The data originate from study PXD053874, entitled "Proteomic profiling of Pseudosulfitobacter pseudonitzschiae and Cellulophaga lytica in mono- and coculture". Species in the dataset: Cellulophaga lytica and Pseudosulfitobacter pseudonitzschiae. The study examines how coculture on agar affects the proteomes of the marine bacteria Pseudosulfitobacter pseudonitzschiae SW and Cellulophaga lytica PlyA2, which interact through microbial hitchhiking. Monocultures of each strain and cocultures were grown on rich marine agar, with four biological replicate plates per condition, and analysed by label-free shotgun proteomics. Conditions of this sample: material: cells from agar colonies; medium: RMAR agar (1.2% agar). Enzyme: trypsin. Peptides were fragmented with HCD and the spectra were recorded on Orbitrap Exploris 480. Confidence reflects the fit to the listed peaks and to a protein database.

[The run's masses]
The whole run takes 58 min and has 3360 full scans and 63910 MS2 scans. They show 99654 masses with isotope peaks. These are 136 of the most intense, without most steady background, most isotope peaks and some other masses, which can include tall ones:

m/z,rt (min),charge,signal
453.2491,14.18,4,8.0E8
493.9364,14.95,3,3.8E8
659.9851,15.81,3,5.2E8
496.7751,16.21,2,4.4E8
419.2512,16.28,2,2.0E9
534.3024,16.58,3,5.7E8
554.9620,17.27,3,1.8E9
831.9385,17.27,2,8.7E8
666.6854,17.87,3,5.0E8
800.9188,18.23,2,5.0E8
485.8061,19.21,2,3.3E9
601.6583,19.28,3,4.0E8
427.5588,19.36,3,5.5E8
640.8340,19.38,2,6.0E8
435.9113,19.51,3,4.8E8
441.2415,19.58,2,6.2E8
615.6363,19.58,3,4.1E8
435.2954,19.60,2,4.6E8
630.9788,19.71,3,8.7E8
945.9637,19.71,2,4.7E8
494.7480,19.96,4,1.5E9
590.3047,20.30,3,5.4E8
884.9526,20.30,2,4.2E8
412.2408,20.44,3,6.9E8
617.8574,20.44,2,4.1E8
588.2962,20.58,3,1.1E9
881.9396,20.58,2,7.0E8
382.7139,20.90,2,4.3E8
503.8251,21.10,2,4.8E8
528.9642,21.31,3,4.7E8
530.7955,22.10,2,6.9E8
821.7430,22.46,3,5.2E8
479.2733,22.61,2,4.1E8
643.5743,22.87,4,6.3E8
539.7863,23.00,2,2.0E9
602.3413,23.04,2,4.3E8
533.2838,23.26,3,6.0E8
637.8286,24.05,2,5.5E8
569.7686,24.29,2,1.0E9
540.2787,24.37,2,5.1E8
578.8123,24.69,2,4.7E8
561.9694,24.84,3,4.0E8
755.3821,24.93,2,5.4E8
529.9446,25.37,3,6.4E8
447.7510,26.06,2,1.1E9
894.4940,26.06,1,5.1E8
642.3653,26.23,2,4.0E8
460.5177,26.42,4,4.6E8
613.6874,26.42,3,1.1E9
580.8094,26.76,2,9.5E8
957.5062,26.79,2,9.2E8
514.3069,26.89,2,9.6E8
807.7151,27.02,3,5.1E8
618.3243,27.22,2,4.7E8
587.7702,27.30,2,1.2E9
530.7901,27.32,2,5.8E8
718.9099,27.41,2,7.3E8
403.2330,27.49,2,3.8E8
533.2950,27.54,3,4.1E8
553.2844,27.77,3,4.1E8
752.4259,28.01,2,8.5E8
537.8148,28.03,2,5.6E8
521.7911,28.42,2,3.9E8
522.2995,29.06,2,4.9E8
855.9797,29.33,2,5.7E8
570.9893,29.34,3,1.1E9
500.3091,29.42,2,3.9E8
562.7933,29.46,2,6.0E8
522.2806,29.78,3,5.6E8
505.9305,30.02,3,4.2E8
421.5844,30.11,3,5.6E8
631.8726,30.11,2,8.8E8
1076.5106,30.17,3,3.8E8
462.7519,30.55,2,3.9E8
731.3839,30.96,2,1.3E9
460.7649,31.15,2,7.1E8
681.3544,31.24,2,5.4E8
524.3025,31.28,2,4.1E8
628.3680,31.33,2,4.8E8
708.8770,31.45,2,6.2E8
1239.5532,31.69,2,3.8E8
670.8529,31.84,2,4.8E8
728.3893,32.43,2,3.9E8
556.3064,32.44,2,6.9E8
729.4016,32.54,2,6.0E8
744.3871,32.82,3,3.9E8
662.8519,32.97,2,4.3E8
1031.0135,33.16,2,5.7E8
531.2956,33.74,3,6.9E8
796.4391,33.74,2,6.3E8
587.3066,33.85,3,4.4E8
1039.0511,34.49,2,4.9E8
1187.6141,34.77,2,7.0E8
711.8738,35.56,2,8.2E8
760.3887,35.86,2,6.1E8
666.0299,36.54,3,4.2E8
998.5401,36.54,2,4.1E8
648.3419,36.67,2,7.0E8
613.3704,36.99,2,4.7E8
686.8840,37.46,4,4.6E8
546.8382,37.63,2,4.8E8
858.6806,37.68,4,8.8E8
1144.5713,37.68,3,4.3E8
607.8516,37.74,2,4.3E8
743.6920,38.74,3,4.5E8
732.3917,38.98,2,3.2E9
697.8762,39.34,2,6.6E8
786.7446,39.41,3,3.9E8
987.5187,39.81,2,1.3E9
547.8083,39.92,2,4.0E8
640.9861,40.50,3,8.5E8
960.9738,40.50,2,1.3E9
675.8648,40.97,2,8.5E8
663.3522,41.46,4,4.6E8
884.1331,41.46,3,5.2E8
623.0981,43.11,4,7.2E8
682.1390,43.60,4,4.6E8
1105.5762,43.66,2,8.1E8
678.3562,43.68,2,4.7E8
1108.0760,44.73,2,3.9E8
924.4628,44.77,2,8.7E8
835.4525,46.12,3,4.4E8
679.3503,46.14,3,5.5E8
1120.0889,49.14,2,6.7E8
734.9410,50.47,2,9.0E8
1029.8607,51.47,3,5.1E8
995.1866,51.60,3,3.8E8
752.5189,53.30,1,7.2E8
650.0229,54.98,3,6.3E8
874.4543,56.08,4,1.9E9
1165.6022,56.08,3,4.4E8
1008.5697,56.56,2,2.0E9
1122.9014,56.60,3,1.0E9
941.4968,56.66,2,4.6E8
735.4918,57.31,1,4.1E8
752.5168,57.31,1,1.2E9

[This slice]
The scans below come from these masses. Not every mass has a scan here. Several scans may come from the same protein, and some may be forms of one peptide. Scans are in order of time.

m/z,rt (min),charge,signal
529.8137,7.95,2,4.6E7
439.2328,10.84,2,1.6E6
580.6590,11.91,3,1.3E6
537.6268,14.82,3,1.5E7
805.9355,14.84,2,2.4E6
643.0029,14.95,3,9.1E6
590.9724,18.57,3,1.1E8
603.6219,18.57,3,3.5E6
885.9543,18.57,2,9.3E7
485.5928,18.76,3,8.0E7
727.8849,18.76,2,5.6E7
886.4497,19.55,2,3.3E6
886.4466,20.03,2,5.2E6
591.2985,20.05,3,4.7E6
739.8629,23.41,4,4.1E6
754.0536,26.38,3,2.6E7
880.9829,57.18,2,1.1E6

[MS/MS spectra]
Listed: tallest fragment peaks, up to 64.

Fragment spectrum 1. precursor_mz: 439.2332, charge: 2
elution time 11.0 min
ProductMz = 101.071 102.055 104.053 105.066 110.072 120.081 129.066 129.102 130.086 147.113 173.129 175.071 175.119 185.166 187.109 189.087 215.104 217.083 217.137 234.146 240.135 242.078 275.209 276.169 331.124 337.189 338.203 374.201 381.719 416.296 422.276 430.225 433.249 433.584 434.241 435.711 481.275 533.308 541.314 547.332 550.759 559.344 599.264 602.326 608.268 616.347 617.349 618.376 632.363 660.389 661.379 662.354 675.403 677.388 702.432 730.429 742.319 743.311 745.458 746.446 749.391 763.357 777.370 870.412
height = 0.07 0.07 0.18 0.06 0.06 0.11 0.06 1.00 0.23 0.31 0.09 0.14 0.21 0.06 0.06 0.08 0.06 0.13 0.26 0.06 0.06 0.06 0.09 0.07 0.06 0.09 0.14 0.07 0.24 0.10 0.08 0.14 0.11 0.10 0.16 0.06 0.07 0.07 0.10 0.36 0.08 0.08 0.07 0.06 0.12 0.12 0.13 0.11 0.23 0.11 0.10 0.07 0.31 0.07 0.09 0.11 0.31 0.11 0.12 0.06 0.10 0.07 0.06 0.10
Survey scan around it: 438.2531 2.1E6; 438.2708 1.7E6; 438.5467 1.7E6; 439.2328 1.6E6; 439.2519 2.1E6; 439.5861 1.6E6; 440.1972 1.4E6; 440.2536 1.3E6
Best candidate: DSGAMLKR
ID confidence: firm
Protein: Large ribosomal subunit protein uL22 (rplV, F0REZ7)
Identified fragments:
y4 547.33
y6 675.40
y7++ 381.72
y1 175.12
immonium M 104.05
precursor-H2O++ 430.23
a2 175.07
y6++ 338.20
y5 618.38
y3 416.30
b3-H2O 242.08
b4 331.12

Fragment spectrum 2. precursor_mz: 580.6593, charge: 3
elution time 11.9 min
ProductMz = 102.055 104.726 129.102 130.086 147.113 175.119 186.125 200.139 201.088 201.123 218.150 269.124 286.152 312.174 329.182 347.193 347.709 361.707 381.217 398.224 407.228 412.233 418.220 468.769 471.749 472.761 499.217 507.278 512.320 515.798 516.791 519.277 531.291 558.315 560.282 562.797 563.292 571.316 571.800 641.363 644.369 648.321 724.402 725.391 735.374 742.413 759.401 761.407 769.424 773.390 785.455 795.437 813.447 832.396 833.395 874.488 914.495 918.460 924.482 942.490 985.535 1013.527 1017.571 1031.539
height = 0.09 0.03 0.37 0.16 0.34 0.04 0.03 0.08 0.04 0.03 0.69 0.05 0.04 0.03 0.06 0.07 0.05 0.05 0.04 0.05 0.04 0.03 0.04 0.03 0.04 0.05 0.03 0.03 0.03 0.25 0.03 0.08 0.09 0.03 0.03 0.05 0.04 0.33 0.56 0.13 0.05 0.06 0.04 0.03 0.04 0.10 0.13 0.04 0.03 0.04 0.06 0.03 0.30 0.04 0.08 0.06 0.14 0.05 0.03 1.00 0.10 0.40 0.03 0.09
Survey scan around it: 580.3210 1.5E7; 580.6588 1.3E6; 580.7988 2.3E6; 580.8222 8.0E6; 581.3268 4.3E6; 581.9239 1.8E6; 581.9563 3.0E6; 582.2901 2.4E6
Best candidate: KRSNHVTLVLESNNK isolated at M+1
ID confidence: speculative
Protein: Large ribosomal subunit protein uL22 (rplV, F0REZ7), if the peptide is right
Identified fragments:
y1-H2O 129.10
y1 147.11
y1-NH3 130.09
immonium E 102.06
b6++ 361.71
b8++ 468.77
y9 1017.57
b5++ 312.17
b7++ 412.23

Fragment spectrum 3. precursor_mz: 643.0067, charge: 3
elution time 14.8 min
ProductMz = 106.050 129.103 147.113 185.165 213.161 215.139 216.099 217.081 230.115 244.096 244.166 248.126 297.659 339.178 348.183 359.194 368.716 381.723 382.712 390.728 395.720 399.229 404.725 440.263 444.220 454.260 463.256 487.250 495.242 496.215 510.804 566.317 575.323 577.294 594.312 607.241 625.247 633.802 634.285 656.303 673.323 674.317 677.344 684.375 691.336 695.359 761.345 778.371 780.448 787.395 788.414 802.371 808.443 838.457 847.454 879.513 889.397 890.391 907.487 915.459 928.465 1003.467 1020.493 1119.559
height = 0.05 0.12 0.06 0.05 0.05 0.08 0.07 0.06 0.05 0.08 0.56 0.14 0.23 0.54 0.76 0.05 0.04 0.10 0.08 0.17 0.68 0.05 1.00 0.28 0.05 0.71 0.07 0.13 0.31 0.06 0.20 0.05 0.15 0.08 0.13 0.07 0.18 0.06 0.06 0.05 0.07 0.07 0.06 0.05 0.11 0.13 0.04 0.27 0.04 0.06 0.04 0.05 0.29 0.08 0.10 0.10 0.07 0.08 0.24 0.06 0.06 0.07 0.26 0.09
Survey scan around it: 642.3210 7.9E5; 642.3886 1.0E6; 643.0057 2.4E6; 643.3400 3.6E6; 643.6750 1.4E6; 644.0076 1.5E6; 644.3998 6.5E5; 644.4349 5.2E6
Best candidate: RSNHVTLVLESNNKTQS
ID confidence: firm
Protein: Large ribosomal subunit protein uL22 (rplV, F0REZ7)
Identified fragments:
b7++ 404.73
b6++ 348.18
b8++ 454.26
b7-H2O++ 395.72
b6-H2O++ 339.18
b4 495.24
b7 808.44
y7 778.37
y9 1020.49
b5++ 297.66
b9++ 510.80
b10++ 575.32
b4++ 248.13
b5 594.31
b6 695.36
y6 691.34
b15++ 847.45
y10 1119.56
y8-NH3 890.39
int TL 215.14
b15-H2O++ 838.46
y5 577.29
y4 463.26
y6-NH3 674.32
y8-H2O 889.40
y6-H2O 673.32
y9-NH3 1003.47
y2-H2O 216.10
y2-NH3 217.08
b6-H2O 677.34
int LV 213.16
int SNNK 444.22
y1 106.05
int TQ 230.12
int LV-CO 185.17
b10-H2O++ 566.32
b14-NH3++ 788.41
y7-NH3 761.35
a7 780.45

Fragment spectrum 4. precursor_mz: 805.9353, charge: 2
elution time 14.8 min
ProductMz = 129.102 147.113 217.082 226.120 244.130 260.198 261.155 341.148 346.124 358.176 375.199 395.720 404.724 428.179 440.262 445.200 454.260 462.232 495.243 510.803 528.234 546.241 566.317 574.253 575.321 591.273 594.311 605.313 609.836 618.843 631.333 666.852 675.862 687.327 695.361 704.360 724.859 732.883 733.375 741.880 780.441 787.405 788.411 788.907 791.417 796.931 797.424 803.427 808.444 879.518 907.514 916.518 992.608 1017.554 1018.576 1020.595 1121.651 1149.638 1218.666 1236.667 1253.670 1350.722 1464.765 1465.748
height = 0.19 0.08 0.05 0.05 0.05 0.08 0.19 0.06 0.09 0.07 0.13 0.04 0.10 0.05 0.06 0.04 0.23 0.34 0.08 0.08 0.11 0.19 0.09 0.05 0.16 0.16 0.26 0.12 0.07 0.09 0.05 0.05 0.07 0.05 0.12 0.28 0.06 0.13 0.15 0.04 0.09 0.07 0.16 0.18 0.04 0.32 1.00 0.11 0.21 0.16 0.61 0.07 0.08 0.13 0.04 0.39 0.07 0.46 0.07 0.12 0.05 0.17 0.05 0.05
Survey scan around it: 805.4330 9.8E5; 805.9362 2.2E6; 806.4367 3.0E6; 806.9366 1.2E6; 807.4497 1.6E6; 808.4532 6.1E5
Compared with scan 3, this peptide measures about 316.14 Da lighter. The peaks in common include scan 3's b4, b5, b6, b7, b7++, b8++, b9++ and b10++. Moved by the same mass: that scan's y4 to 147.11 (y1 here), y5 to 261.16 (y2 here), y6 to 375.20 (y3 here), y7 to 462.23 (y4 here), y9 to 704.36 (y6 here).
Best candidate: RSNHVTLVLESNNK
ID confidence: firm
Protein: Large ribosomal subunit protein uL22 (rplV, F0REZ7)
Identified fragments:
precursor-NH3++ 797.42
b8 907.51
b10 1149.64
b9 1020.60
y4 462.23
precursor-H2O++ 796.93
y6 704.36
b5 594.31
b8++ 454.26
b7 808.44
y2 261.16
y1-H2O 129.10
b12 1350.72
b10++ 575.32
a8 879.52
y5 591.27
y9 1017.55
y3 375.20
b13++ 732.88
b11 1236.67
b6 695.36
y7 803.43
b7++ 404.72
b10-H2O++ 566.32
b11++ 618.84
a9 992.61
y1 147.11
b9++ 510.80
b4 495.24
b11-H2O++ 609.84
y8 916.52
b12++ 675.86
b11-H2O 1218.67
a10 1121.65
b13 1464.77
y2-NH3 244.13
b12-H2O++ 666.85
y5-NH3 574.25
y11 1253.67
y6-NH3 687.33
int ES 217.08
b7-H2O++ 395.72
b7-NH3 791.42
y4-NH3 445.20

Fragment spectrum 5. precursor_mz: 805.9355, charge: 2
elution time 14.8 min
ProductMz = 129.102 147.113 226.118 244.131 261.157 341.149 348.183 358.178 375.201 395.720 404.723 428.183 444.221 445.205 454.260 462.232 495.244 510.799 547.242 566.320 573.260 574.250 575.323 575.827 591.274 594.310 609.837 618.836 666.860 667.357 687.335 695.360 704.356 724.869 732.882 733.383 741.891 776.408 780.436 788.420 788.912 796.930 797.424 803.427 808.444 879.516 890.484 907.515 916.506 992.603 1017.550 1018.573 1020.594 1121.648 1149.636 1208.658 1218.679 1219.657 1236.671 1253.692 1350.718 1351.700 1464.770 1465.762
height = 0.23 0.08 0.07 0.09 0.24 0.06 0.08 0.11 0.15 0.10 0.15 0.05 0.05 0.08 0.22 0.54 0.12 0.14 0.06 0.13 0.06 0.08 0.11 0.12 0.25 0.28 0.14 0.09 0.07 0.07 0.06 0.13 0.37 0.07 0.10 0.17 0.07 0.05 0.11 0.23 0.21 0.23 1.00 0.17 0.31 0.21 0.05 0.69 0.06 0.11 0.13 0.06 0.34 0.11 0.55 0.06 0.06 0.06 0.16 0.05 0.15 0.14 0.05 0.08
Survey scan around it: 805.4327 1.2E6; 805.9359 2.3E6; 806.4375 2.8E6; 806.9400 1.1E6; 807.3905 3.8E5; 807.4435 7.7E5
The same precursor as scan 4 and at about the same time. The peaks in common include scan 4's y3, y4, y5, y6, y7, y8, y9 and y11.
Best candidate: RSNHVTLVLESNNK
ID confidence: firm
Protein: Large ribosomal subunit protein uL22 (rplV, F0REZ7)
Identified fragments:
precursor-NH3++ 797.42
b8 907.52
b10 1149.64
y4 462.23
y6 704.36
b9 1020.59
b7 808.44
b5 594.31
y5 591.27
y2 261.16
precursor-H2O++ 796.93
y1-H2O 129.10
b8++ 454.26
a8 879.52
y7 803.43
b13++ M+1 733.38
b11 1236.67
y3 375.20
b7++ 404.72
b12 1350.72
b11-H2O++ 609.84
b9++ 510.80
y9 1017.55
b10-H2O++ 566.32
b6 695.36
b10++ M+1 575.83
b4 495.24
a9 992.60
b3 358.18
b10++ 575.32
a10 1121.65
b13++ 732.88
b7-H2O++ 395.72
y2-NH3 244.13
b11++ 618.84
y1 147.11
y4-NH3 445.21
b13 M+1 1465.76
y5-NH3 574.25
b12-NH3++ 667.36
b12-H2O++ 666.86
y6-NH3 687.34
y5-H2O 573.26
y8 916.51
b11-NH3 1219.66
b11-H2O 1218.68
b13 1464.77
y11 1253.69
y4-H2O 444.22
b8-NH3 890.48

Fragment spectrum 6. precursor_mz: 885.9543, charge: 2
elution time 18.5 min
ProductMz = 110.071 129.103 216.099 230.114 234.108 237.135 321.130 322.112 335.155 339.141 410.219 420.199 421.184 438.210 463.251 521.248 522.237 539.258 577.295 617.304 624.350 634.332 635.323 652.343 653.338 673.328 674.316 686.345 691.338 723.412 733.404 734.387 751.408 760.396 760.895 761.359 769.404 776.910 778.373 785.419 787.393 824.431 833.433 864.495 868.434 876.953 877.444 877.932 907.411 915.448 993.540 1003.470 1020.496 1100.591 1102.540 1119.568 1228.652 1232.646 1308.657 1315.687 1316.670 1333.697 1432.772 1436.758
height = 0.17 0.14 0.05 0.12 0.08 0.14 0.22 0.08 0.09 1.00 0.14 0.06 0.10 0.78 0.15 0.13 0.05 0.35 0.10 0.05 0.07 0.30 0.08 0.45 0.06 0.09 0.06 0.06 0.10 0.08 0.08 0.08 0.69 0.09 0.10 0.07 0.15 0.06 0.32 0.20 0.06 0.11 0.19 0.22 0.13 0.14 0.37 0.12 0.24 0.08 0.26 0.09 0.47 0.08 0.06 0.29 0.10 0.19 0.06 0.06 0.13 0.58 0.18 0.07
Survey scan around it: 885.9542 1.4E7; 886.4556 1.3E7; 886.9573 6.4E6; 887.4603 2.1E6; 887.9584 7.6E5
Relative to scan 3, the neutral mass is about 156.10 Da lighter. Recurring here: scan 3's y4, y5, y6, y7, y9 and y10. Shifted by that mass, divided by the ion's charge: scan 3's b4 to 339.14 (b3 here), b5 to 438.21 (b4 here), b6 to 539.26 (b5 here), b7 to 652.34 (b6 here), b15++ to 769.40 (b14++ here).
Best candidate: SNHVTLVLESNNKTQS
ID confidence: firm
Protein: Large ribosomal subunit protein uL22 (rplV, F0REZ7)
Identified fragments:
b3 339.14
b4 438.21
b7 751.41
y12 1333.70
y9 1020.50
b6 652.34
precursor-NH3++ 877.44
b5 539.26
y7 778.37
b6-H2O 634.33
y10 1119.57
b9 993.54
y8 907.41
b8 864.50
b3-H2O 321.13
y14++ 785.42
b15++ 833.43
y11 1232.65
y13 1432.77
immonium H 110.07
y4 463.25
b14++ 769.40
int HV 237.14
precursor-H2O++ 876.95
b5-H2O 521.25
y12-NH3 1316.67
int TQ 230.11
b15-H2O++ 824.43
y5 577.30
b4-NH3 421.18
y6 691.34
b14-NH3++ 760.90
y9-NH3 1003.47
y3 335.16
y6-H2O 673.33
b14-H2O++ 760.40
b7-H2O 733.40
a7 723.41
b7-NH3 734.39
b3-NH3 322.11
y2 234.11
b13 1436.76
a6 624.35
b12 1308.66
y10-NH3 1102.54
y6-NH3 674.32
y14-NH3++ 776.91
y12-H2O 1315.69
b4-H2O 420.20
y2-H2O 216.10
b5-NH3 522.24

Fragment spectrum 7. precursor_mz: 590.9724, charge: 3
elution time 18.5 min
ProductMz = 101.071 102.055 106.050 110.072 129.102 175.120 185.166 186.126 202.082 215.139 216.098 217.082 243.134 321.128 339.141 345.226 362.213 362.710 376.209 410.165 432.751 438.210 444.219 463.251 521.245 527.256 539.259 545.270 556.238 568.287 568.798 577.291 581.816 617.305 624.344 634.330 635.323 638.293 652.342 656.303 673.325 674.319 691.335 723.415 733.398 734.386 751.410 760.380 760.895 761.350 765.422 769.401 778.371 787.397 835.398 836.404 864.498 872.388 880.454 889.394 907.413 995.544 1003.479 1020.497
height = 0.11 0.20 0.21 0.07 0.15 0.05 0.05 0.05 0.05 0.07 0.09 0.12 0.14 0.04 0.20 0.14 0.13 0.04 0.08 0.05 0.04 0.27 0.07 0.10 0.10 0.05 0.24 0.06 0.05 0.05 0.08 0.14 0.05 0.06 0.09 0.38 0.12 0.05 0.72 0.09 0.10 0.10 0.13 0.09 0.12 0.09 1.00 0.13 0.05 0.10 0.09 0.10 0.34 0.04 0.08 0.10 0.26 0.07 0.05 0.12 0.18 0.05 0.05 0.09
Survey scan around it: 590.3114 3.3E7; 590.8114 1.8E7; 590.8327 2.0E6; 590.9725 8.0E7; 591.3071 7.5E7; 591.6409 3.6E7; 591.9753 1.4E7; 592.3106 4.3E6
Same neutral mass as scan 6, in a different charge state and at about the same time. The peaks in common include scan 6's b8, b14++, y4, y5, y6, y7, y8 and y9.
Best candidate: SNHVTLVLESNNKTQS
ID confidence: firm
Protein: Large ribosomal subunit protein uL22 (rplV, F0REZ7)
Identified fragments:
b7 751.41
b6 652.34
b6-H2O 634.33
y7 778.37
b4 438.21
b8 864.50
b5 539.26
y1 106.05
immonium E 102.06
b3 339.14
y8 907.41
y5 577.29
int LE 243.13
y6 691.34
b7-H2O 733.40
y2-NH3 217.08
y8-H2O 889.39
b6-NH3 635.32
immonium Q 101.07
b14++ 769.40
b5-H2O 521.25
y4 463.25
y6-H2O 673.33
y7-NH3 761.35
y9 1020.50
b7-NH3 734.39
a7 723.42
y2-H2O 216.10
a6 624.34
b7++ 376.21
int TL 215.14
int SNNK 444.22
immonium H 110.07
b2 202.08
b14-NH3++ 760.90
y9-NH3 1003.48
b8++ 432.75
b3-H2O 321.13

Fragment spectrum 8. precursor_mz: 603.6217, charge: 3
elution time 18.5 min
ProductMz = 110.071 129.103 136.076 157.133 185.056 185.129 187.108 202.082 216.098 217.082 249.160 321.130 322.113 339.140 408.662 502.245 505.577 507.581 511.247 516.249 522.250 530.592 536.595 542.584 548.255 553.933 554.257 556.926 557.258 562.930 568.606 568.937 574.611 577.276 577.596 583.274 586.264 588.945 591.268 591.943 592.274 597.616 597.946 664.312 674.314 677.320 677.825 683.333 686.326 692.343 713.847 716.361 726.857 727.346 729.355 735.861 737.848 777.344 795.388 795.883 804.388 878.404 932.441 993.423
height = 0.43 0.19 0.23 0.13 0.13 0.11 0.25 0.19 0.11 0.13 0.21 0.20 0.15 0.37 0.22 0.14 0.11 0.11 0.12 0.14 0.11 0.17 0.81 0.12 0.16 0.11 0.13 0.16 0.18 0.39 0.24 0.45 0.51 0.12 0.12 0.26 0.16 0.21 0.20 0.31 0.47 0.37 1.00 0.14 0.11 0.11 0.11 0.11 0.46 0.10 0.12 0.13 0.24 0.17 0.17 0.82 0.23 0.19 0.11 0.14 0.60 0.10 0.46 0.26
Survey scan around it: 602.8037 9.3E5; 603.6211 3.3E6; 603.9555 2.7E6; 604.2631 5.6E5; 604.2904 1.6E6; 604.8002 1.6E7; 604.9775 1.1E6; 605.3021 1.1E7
Best candidate: SNHVTLVLESNNKTQS, carrying a calcium ion in place of two protons (+37.947 Da) at an undetermined site
ID confidence: speculative
Protein: Large ribosomal subunit protein uL22 (rplV, F0REZ7), if the peptide is right
Identified fragments:
precursor-NH3+++ 597.95
y13++ 735.86
y14+++ 536.60
y14++ 804.39
y15+++ 574.61
y12++ 686.33
immonium H 110.07
precursor-H2O+++ 597.62
b3 339.14
y13-H2O++ 726.86
b13++ 737.85
b3-H2O 321.13
b2 202.08
y13-NH3++ 727.35
b3-NH3 322.11
b9++ 516.25
y14-NH3++ 795.88
y2-NH3 217.08
b2-NH3 185.06
y6-NH3 674.31
y2-H2O 216.10
y12-H2O++ M+1 677.83
y12-H2O++ 677.32
y14-H2O++ 795.39

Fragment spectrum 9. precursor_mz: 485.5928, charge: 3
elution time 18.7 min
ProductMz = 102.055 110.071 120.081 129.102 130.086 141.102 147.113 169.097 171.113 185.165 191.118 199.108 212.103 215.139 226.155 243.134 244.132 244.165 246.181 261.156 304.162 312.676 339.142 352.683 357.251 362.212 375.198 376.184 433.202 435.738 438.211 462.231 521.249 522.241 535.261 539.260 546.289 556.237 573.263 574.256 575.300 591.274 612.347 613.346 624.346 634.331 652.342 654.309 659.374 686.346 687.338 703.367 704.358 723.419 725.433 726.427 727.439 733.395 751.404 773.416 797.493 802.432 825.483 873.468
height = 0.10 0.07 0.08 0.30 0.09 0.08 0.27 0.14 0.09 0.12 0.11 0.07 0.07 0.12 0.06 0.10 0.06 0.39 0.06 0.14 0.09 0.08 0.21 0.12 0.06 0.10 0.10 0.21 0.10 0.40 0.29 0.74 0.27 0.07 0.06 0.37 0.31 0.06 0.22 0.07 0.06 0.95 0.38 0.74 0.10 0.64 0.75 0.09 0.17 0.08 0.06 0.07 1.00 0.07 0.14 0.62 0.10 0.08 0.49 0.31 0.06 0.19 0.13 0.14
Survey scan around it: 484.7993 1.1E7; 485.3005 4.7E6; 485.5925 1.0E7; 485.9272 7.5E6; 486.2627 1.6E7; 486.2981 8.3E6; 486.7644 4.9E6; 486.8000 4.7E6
Compared with scan 4, this peptide measures about 156.10 Da lighter. Recurring here: scan 4's y1, y2, y3, y4, y5 and y6. Shifted by that mass: that scan's b4 to 339.14 (b3 here), b5 to 438.21 (b4 here), b6 to 539.26 (b5 here), b7 to 652.34 (b6 here), b8 to 751.40 (b7 here).
Best candidate: SNHVTLVLESNNK
ID confidence: firm
Protein: Large ribosomal subunit protein uL22 (rplV, F0REZ7)
Identified fragments:
y6 704.36
y5 591.27
b6 652.34
y4 462.23
b6-H2O 634.33
b7 751.40
b5 539.26
y1-H2O 129.10
b4 438.21
b5-H2O 521.25
y1 147.11
y5-H2O 573.26
b3 339.14
y2 261.16
int TL 215.14
y6++ 352.68
y3 375.20
a6 624.35
int LE 243.13
immonium E 102.06
y1-NH3 130.09
b7-H2O 733.40
y6-H2O 686.35
immonium H 110.07
a7 723.42
y6-NH3 687.34
y2-NH3 244.13

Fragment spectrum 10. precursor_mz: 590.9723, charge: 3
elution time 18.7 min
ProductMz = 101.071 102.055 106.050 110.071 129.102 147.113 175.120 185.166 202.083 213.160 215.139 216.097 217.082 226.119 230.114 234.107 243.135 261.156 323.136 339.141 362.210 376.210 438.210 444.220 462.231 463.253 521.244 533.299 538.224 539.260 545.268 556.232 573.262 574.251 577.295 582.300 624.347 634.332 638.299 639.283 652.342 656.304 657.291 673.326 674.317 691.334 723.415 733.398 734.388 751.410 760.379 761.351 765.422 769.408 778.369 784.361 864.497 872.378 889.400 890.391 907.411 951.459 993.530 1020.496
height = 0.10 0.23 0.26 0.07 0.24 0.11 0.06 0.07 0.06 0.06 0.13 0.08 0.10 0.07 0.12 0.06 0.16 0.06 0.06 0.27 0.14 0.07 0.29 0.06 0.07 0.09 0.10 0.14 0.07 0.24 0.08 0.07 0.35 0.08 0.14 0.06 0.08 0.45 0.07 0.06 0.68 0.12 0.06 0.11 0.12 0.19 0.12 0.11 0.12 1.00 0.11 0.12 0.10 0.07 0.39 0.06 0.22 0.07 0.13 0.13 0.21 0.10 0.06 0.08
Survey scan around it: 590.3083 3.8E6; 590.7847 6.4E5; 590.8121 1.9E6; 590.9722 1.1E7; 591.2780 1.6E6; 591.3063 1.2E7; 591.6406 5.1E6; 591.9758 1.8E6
The same precursor as scan 7 and at about the same time. Shared peaks include that scan's b14++, y1, y4, y5, y6, y7, y8 and y9.
Best candidate: SNHVTLVLESNNKTQS
ID confidence: firm
Protein: Large ribosomal subunit protein uL22 (rplV, F0REZ7)
Identified fragments:
b7 751.41
b6 652.34
b6-H2O 634.33
y7 778.37
b4 438.21
b3 339.14
y1 106.05
b5 539.26
immonium E 102.06
b8 864.50
y8 907.41
y6 691.33
int LE 243.14
y5 577.30
y8-H2O 889.40
int TL 215.14
y8-NH3 890.39
int TQ 230.11
y6-NH3 674.32
a7 723.42
b7-NH3 734.39
y6-H2O 673.33
b7-H2O 733.40
y2-NH3 217.08
immonium Q 101.07
b5-H2O 521.24
y4 463.25
y2-H2O 216.10
y9 1020.50
a6 624.35
int LV-CO 185.17
b7++ 376.21
immonium H 110.07
b14++ 769.41
b9 993.53
b2 202.08
y2 234.11
int SNNK 444.22
int LV 213.16

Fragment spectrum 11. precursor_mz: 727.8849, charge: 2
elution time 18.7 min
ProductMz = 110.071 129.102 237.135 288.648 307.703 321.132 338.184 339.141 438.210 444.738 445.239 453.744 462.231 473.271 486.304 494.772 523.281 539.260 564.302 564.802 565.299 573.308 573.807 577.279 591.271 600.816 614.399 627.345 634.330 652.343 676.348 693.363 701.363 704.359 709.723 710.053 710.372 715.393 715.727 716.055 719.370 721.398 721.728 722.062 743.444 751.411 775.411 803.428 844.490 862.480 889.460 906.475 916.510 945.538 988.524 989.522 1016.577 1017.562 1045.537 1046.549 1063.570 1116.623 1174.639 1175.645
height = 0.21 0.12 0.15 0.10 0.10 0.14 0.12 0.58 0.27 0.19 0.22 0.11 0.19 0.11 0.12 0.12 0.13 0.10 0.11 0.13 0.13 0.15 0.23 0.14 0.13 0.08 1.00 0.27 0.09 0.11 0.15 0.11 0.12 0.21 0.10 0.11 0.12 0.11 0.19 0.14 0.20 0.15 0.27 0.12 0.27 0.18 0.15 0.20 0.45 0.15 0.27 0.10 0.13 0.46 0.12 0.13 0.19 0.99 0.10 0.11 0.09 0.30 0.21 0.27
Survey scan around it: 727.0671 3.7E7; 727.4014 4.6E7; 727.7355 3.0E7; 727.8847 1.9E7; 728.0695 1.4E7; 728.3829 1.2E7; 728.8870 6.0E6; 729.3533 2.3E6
The same neutral mass as scan 9, at another charge and at about the same time. Shared peaks include that scan's b3, b4, b5, b6, b7, y4, y5 and y6.
Best candidate: SNHVTLVLESNNK
ID confidence: firm
Protein: Large ribosomal subunit protein uL22 (rplV, F0REZ7)
Identified fragments:
y9 1017.56
b3 339.14
y10 1116.62
y11++ 627.35
b4 438.21
y6 704.36
immonium H 110.07
precursor-NH3++ 719.37
y7 803.43
y4 462.23
b7 751.41
b3-H2O 321.13
y5 591.27
y8 916.51
int HVT 338.18
y1-H2O 129.10
b6 652.34
b5 539.26
b6-H2O 634.33
Another precursor seems to contribute: QGATVHVVNVGTATTEPTIRK, charge 3, m/z 727.07; its peaks: y5 614.40, y6 743.44, y7 844.49, b9 906.48, y8 945.54, y9 1016.58, y11 1174.64

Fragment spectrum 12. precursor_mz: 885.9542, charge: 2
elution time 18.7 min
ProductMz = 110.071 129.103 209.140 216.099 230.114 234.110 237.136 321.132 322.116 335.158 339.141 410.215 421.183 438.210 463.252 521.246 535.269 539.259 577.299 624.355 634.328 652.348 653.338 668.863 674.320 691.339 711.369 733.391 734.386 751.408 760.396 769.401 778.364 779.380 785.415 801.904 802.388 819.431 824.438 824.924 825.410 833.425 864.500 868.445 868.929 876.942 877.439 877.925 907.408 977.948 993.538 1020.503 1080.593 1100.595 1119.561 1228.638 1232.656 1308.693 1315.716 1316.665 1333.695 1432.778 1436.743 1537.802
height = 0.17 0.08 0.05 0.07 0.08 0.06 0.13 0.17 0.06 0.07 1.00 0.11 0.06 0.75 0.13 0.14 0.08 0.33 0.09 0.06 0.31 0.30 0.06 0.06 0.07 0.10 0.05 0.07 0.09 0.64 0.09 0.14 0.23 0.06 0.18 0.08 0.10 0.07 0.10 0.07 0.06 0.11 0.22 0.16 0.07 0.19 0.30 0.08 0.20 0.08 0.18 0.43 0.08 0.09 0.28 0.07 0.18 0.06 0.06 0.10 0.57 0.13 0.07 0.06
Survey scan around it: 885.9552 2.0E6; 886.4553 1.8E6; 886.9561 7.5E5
Same precursor as scan 6 and at about the same time. Shared peaks include scan 6's y7, y8, y9, y10, y11, y12, y13 and y14++.
Best candidate: SNHVTLVLESNNKTQS
ID confidence: firm
Protein: Large ribosomal subunit protein uL22 (rplV, F0REZ7)
Identified fragments:
b3 339.14
b4 438.21
b7 751.41
y12 1333.70
y9 1020.50
b5 539.26
b6-H2O 634.33
precursor-NH3++ 877.44
b6 652.35
y10 1119.56
y7 778.36
b8 864.50
y8 907.41
precursor-H2O++ 876.94
y14++ 785.42
y11 1232.66
b9 993.54
b3-H2O 321.13
immonium H 110.07
b5-H2O 521.25
b14++ 769.40
y13 1432.78
y4 463.25
int HV 237.14
b15++ 833.43
a4 410.22
y6 691.34
b15-H2O++ 824.44
y12-NH3 1316.67
y5 577.30
b7-NH3 734.39
b14-H2O++ 760.40
int TQ 230.11
y3 335.16
y2-H2O 216.10
y6-NH3 674.32
b15-NH3++ 824.92
b13 1436.74
b7-H2O 733.39
b4-NH3 421.18
b3-NH3 322.12
b14 1537.80
y2 234.11
int HV-CO 209.14

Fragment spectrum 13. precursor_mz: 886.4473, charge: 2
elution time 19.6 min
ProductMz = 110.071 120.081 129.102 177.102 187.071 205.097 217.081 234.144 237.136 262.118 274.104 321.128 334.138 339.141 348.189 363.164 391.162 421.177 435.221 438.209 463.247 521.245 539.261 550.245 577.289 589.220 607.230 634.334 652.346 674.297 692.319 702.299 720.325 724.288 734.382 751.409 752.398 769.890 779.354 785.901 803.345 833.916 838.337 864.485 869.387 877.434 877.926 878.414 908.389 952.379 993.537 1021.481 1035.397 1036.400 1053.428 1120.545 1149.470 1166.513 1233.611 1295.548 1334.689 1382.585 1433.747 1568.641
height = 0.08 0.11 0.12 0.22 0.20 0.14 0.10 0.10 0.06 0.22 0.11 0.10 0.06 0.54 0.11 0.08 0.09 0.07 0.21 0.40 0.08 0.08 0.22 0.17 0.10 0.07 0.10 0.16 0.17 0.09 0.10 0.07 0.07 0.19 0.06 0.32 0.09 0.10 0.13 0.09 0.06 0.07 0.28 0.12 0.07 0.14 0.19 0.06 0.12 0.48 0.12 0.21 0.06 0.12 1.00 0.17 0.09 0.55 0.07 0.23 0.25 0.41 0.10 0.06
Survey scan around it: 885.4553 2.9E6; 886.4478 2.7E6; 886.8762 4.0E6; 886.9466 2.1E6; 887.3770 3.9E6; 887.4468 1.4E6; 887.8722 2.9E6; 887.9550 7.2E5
Compared with scan 7, this peptide measures about 0.98 Da heavier. Recurring here: that scan's b3, b4, b5, b6, b7, b8, y4 and y5. Moved by the same mass, divided by the ion's charge: that scan's b14++ to 769.89, y6 to 692.32, y7 to 779.35, y8 to 908.39, y9 to 1021.48.
Best candidate: SNHVTLVLESN[+0.9840]NKTQS
ID confidence: fair
Alternatives: SNHVTLVLESNN[+0.9840]KTQS - speculative
The fragments leave the site open.
Protein: Large ribosomal subunit protein uL22 (rplV, F0REZ7)
Identified fragments, taking the likeliest candidate:
b3 339.14
b4 438.21
b7 751.41
y12 1334.69
b5 539.26
y9 1021.48
precursor-NH3++ 877.93
y10 1120.55
b6 652.35
b6-H2O 634.33
precursor-H2O++ 877.43
y7 779.35
b9 993.54
b8 864.49
y8 908.39
y5 577.29
y6 692.32
y13 1433.75
y2-NH3 217.08
b3-H2O 321.13
b14++ 769.89
y14++ 785.90
y6-H2O 674.30
b5-H2O 521.25
y4 463.25
immonium H 110.07
y11 1233.61
b4-NH3 421.18
b15++ 833.92
int HV 237.14
b7-NH3 734.38

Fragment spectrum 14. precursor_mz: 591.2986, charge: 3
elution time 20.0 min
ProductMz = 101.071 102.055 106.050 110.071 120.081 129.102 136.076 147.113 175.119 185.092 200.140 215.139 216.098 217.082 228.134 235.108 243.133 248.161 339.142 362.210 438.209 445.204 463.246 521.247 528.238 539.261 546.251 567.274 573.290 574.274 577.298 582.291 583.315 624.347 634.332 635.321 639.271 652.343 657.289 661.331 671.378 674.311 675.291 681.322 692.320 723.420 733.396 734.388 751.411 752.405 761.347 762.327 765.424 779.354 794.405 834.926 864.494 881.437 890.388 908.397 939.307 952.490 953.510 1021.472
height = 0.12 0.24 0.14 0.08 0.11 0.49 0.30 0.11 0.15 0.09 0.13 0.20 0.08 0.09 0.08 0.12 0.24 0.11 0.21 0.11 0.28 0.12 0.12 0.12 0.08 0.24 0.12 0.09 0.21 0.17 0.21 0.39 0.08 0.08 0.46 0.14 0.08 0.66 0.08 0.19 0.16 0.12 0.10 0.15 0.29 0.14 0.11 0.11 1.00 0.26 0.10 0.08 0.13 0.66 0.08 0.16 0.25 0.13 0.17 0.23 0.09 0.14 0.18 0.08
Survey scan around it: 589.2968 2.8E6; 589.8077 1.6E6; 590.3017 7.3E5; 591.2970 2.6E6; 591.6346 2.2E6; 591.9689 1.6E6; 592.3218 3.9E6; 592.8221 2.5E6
Compared with scan 7, this peptide measures about 0.98 Da heavier. Recurring here: that scan's b4, b5, b6, b7, b8, y1, y4 and y5. Shifted by that mass: that scan's y6 to 692.32, y7 to 779.35, y8 to 908.40, y9 to 1021.47.
Best candidate: SNHVTLVLESN[+0.9840]NKTQS
ID confidence: fair
Alternatives: SNHVTLVLESNN[+0.9840]KTQS - speculative
The fragments leave the site open.
Protein: Large ribosomal subunit protein uL22 (rplV, F0REZ7)
Identified fragments, taking the likeliest candidate:
b7 751.41
b6 652.34
y7 779.35
b6-H2O 634.33
y6 692.32
b4 438.21
b8 864.49
immonium E 102.06
int LE 243.13
b5 539.26
y8 908.40
y5 577.30
b3 339.14
int TL 215.14
y8-H2O 890.39
b6-NH3 635.32
a7 723.42
y1 106.05
int SN[+0.9840]NK 445.20
y4 463.25
immonium Q 101.07
b5-H2O 521.25
y6-H2O 674.31
b7-H2O 733.40
b7-NH3 734.39
y6-NH3 675.29
y7-H2O 761.35
y2-NH3 217.08
y2-H2O 216.10
a6 624.35
y9 1021.47
immonium H 110.07
y7-NH3 762.33

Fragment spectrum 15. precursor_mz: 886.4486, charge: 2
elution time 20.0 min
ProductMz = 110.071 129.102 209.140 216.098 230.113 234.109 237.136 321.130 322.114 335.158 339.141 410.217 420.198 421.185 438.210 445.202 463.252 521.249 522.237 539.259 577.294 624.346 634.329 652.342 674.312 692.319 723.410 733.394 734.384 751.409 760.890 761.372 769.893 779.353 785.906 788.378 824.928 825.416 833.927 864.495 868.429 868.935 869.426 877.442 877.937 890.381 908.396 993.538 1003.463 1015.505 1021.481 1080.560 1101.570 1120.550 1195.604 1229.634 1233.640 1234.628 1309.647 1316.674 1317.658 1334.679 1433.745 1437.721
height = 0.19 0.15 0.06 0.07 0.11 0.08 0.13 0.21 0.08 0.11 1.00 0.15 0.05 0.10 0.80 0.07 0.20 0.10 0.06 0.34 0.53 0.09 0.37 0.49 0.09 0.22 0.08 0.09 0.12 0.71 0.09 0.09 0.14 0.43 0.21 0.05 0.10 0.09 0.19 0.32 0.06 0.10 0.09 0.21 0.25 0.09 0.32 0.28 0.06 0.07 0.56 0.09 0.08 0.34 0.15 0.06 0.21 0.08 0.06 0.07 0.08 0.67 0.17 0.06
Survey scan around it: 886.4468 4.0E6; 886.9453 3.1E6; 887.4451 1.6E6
Relative to scan 7, the neutral mass is about 0.99 Da heavier. The peaks in common include that scan's b3, b4, b5, b6, b7, b8, y4 and y5. Shifted by that mass, divided by the ion's charge: scan 7's b14++ to 769.89, y6 to 692.32, y7 to 779.35, y8 to 908.40, y9 to 1021.48.
Best candidate: SNHVTLVLESN[+0.9840]NKTQS
ID confidence: firm
Protein: Large ribosomal subunit protein uL22 (rplV, F0REZ7)
Identified fragments:
b3 339.14
b4 438.21
b7 751.41
y12 1334.68
y9 1021.48
y5 577.29
b6 652.34
y7 779.35
b6-H2O 634.33
b5 539.26
y10 1120.55
b8 864.50
y8 908.40
b9 993.54
precursor-NH3++ 877.94
y6 692.32
y11 1233.64
b3-H2O 321.13
precursor-H2O++ 877.44
y14++ 785.91
y4 463.25
b15++ 833.93
immonium H 110.07
y13 1433.75
a4 410.22
b11 1195.60
b14++ 769.89
int HV 237.14
b7-NH3 734.38
int TQ 230.11
y3 335.16
b5-H2O 521.25
b4-NH3 421.19
y6-H2O 674.31
b10 1080.56
b7-H2O 733.39
b15-NH3++ 825.42
b14-H2O++ 760.89
a6 624.35
y8-H2O 890.38
y2 234.11
b3-NH3 322.11
y12-NH3 1317.66
int SN[+0.9840]NK 445.20
y12-H2O 1316.67
y2-H2O 216.10
int HV-CO 209.14
b12 1309.65
b13 1437.72
y9-H2O 1003.46
b5-NH3 522.24
b4-H2O 420.20

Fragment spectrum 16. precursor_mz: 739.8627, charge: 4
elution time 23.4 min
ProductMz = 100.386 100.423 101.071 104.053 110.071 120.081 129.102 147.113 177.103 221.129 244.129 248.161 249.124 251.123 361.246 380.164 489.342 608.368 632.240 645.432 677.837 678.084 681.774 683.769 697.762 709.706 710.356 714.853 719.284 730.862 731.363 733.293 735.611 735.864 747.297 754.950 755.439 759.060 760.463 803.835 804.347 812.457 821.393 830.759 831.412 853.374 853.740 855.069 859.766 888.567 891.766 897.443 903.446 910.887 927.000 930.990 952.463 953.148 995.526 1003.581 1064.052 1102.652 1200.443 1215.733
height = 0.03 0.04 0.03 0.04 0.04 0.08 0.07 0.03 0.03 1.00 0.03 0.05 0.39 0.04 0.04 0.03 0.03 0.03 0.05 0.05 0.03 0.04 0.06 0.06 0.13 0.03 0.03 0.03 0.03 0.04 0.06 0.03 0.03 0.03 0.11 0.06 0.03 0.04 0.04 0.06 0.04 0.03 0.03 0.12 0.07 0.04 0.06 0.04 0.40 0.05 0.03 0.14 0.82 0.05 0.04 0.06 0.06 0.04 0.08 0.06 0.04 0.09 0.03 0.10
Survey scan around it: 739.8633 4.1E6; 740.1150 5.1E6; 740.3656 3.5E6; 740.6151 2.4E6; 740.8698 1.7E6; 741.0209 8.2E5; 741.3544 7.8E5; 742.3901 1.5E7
Best candidate: no reliable match

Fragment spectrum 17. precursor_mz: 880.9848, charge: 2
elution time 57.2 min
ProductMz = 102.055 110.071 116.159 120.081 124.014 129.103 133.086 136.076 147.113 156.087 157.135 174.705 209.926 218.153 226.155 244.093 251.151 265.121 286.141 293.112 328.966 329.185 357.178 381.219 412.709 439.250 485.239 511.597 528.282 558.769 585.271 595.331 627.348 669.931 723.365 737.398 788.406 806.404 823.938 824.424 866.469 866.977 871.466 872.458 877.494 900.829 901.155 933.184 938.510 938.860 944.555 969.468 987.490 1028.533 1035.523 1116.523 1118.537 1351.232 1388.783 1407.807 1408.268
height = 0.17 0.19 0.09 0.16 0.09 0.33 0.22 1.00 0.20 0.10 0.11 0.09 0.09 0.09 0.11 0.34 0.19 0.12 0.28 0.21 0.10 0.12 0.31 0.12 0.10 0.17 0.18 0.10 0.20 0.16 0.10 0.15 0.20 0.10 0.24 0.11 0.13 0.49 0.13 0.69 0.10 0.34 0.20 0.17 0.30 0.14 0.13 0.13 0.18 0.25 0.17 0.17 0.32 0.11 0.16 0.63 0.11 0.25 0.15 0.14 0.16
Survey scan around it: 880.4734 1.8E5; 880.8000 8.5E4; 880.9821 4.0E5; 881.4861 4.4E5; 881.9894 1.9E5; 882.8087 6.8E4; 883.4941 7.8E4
Best candidate: no peptide assigned

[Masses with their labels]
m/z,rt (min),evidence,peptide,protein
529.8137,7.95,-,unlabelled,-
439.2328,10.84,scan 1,DSGAMLKR,rplV
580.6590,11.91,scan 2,KRSNHVTLVLESNNK isolated at M+1 (only a guess),"rplV, if the peptide is right"
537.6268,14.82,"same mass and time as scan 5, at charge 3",RSNHVTLVLESNNK,rplV
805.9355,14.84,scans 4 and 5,RSNHVTLVLESNNK,rplV
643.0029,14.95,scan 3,RSNHVTLVLESNNKTQS,rplV
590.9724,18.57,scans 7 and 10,SNHVTLVLESNNKTQS,rplV
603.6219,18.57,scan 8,SNHVTLVLESNNKTQS with a calcium ion in place of two protons (+37.947 Da) (unlocalised) (only a guess),"rplV, if the peptide is right"
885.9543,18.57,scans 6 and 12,SNHVTLVLESNNKTQS,rplV
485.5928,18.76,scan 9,SNHVTLVLESNNK,rplV
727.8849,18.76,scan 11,SNHVTLVLESNNK,rplV
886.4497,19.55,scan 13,SNHVTLVLESN[+0.9840]NKTQS (site uncertain),rplV
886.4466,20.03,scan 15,SNHVTLVLESN[+0.9840]NKTQS,rplV
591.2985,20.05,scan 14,SNHVTLVLESN[+0.9840]NKTQS (site uncertain),rplV
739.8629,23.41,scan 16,unlabelled,-
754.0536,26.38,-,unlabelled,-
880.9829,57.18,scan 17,unlabelled,-

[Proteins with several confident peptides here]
- Scans 1, 3, 4, 5, 6, 7, 9, 10, 11, 12, 13, 14 and 15: 5 peptides of Large ribosomal subunit protein uL22 (rplV, F0REZ7). These scans cover residues 97-104 and 119-135 of its 135 residues. Scans 2 and 8 may belong here too.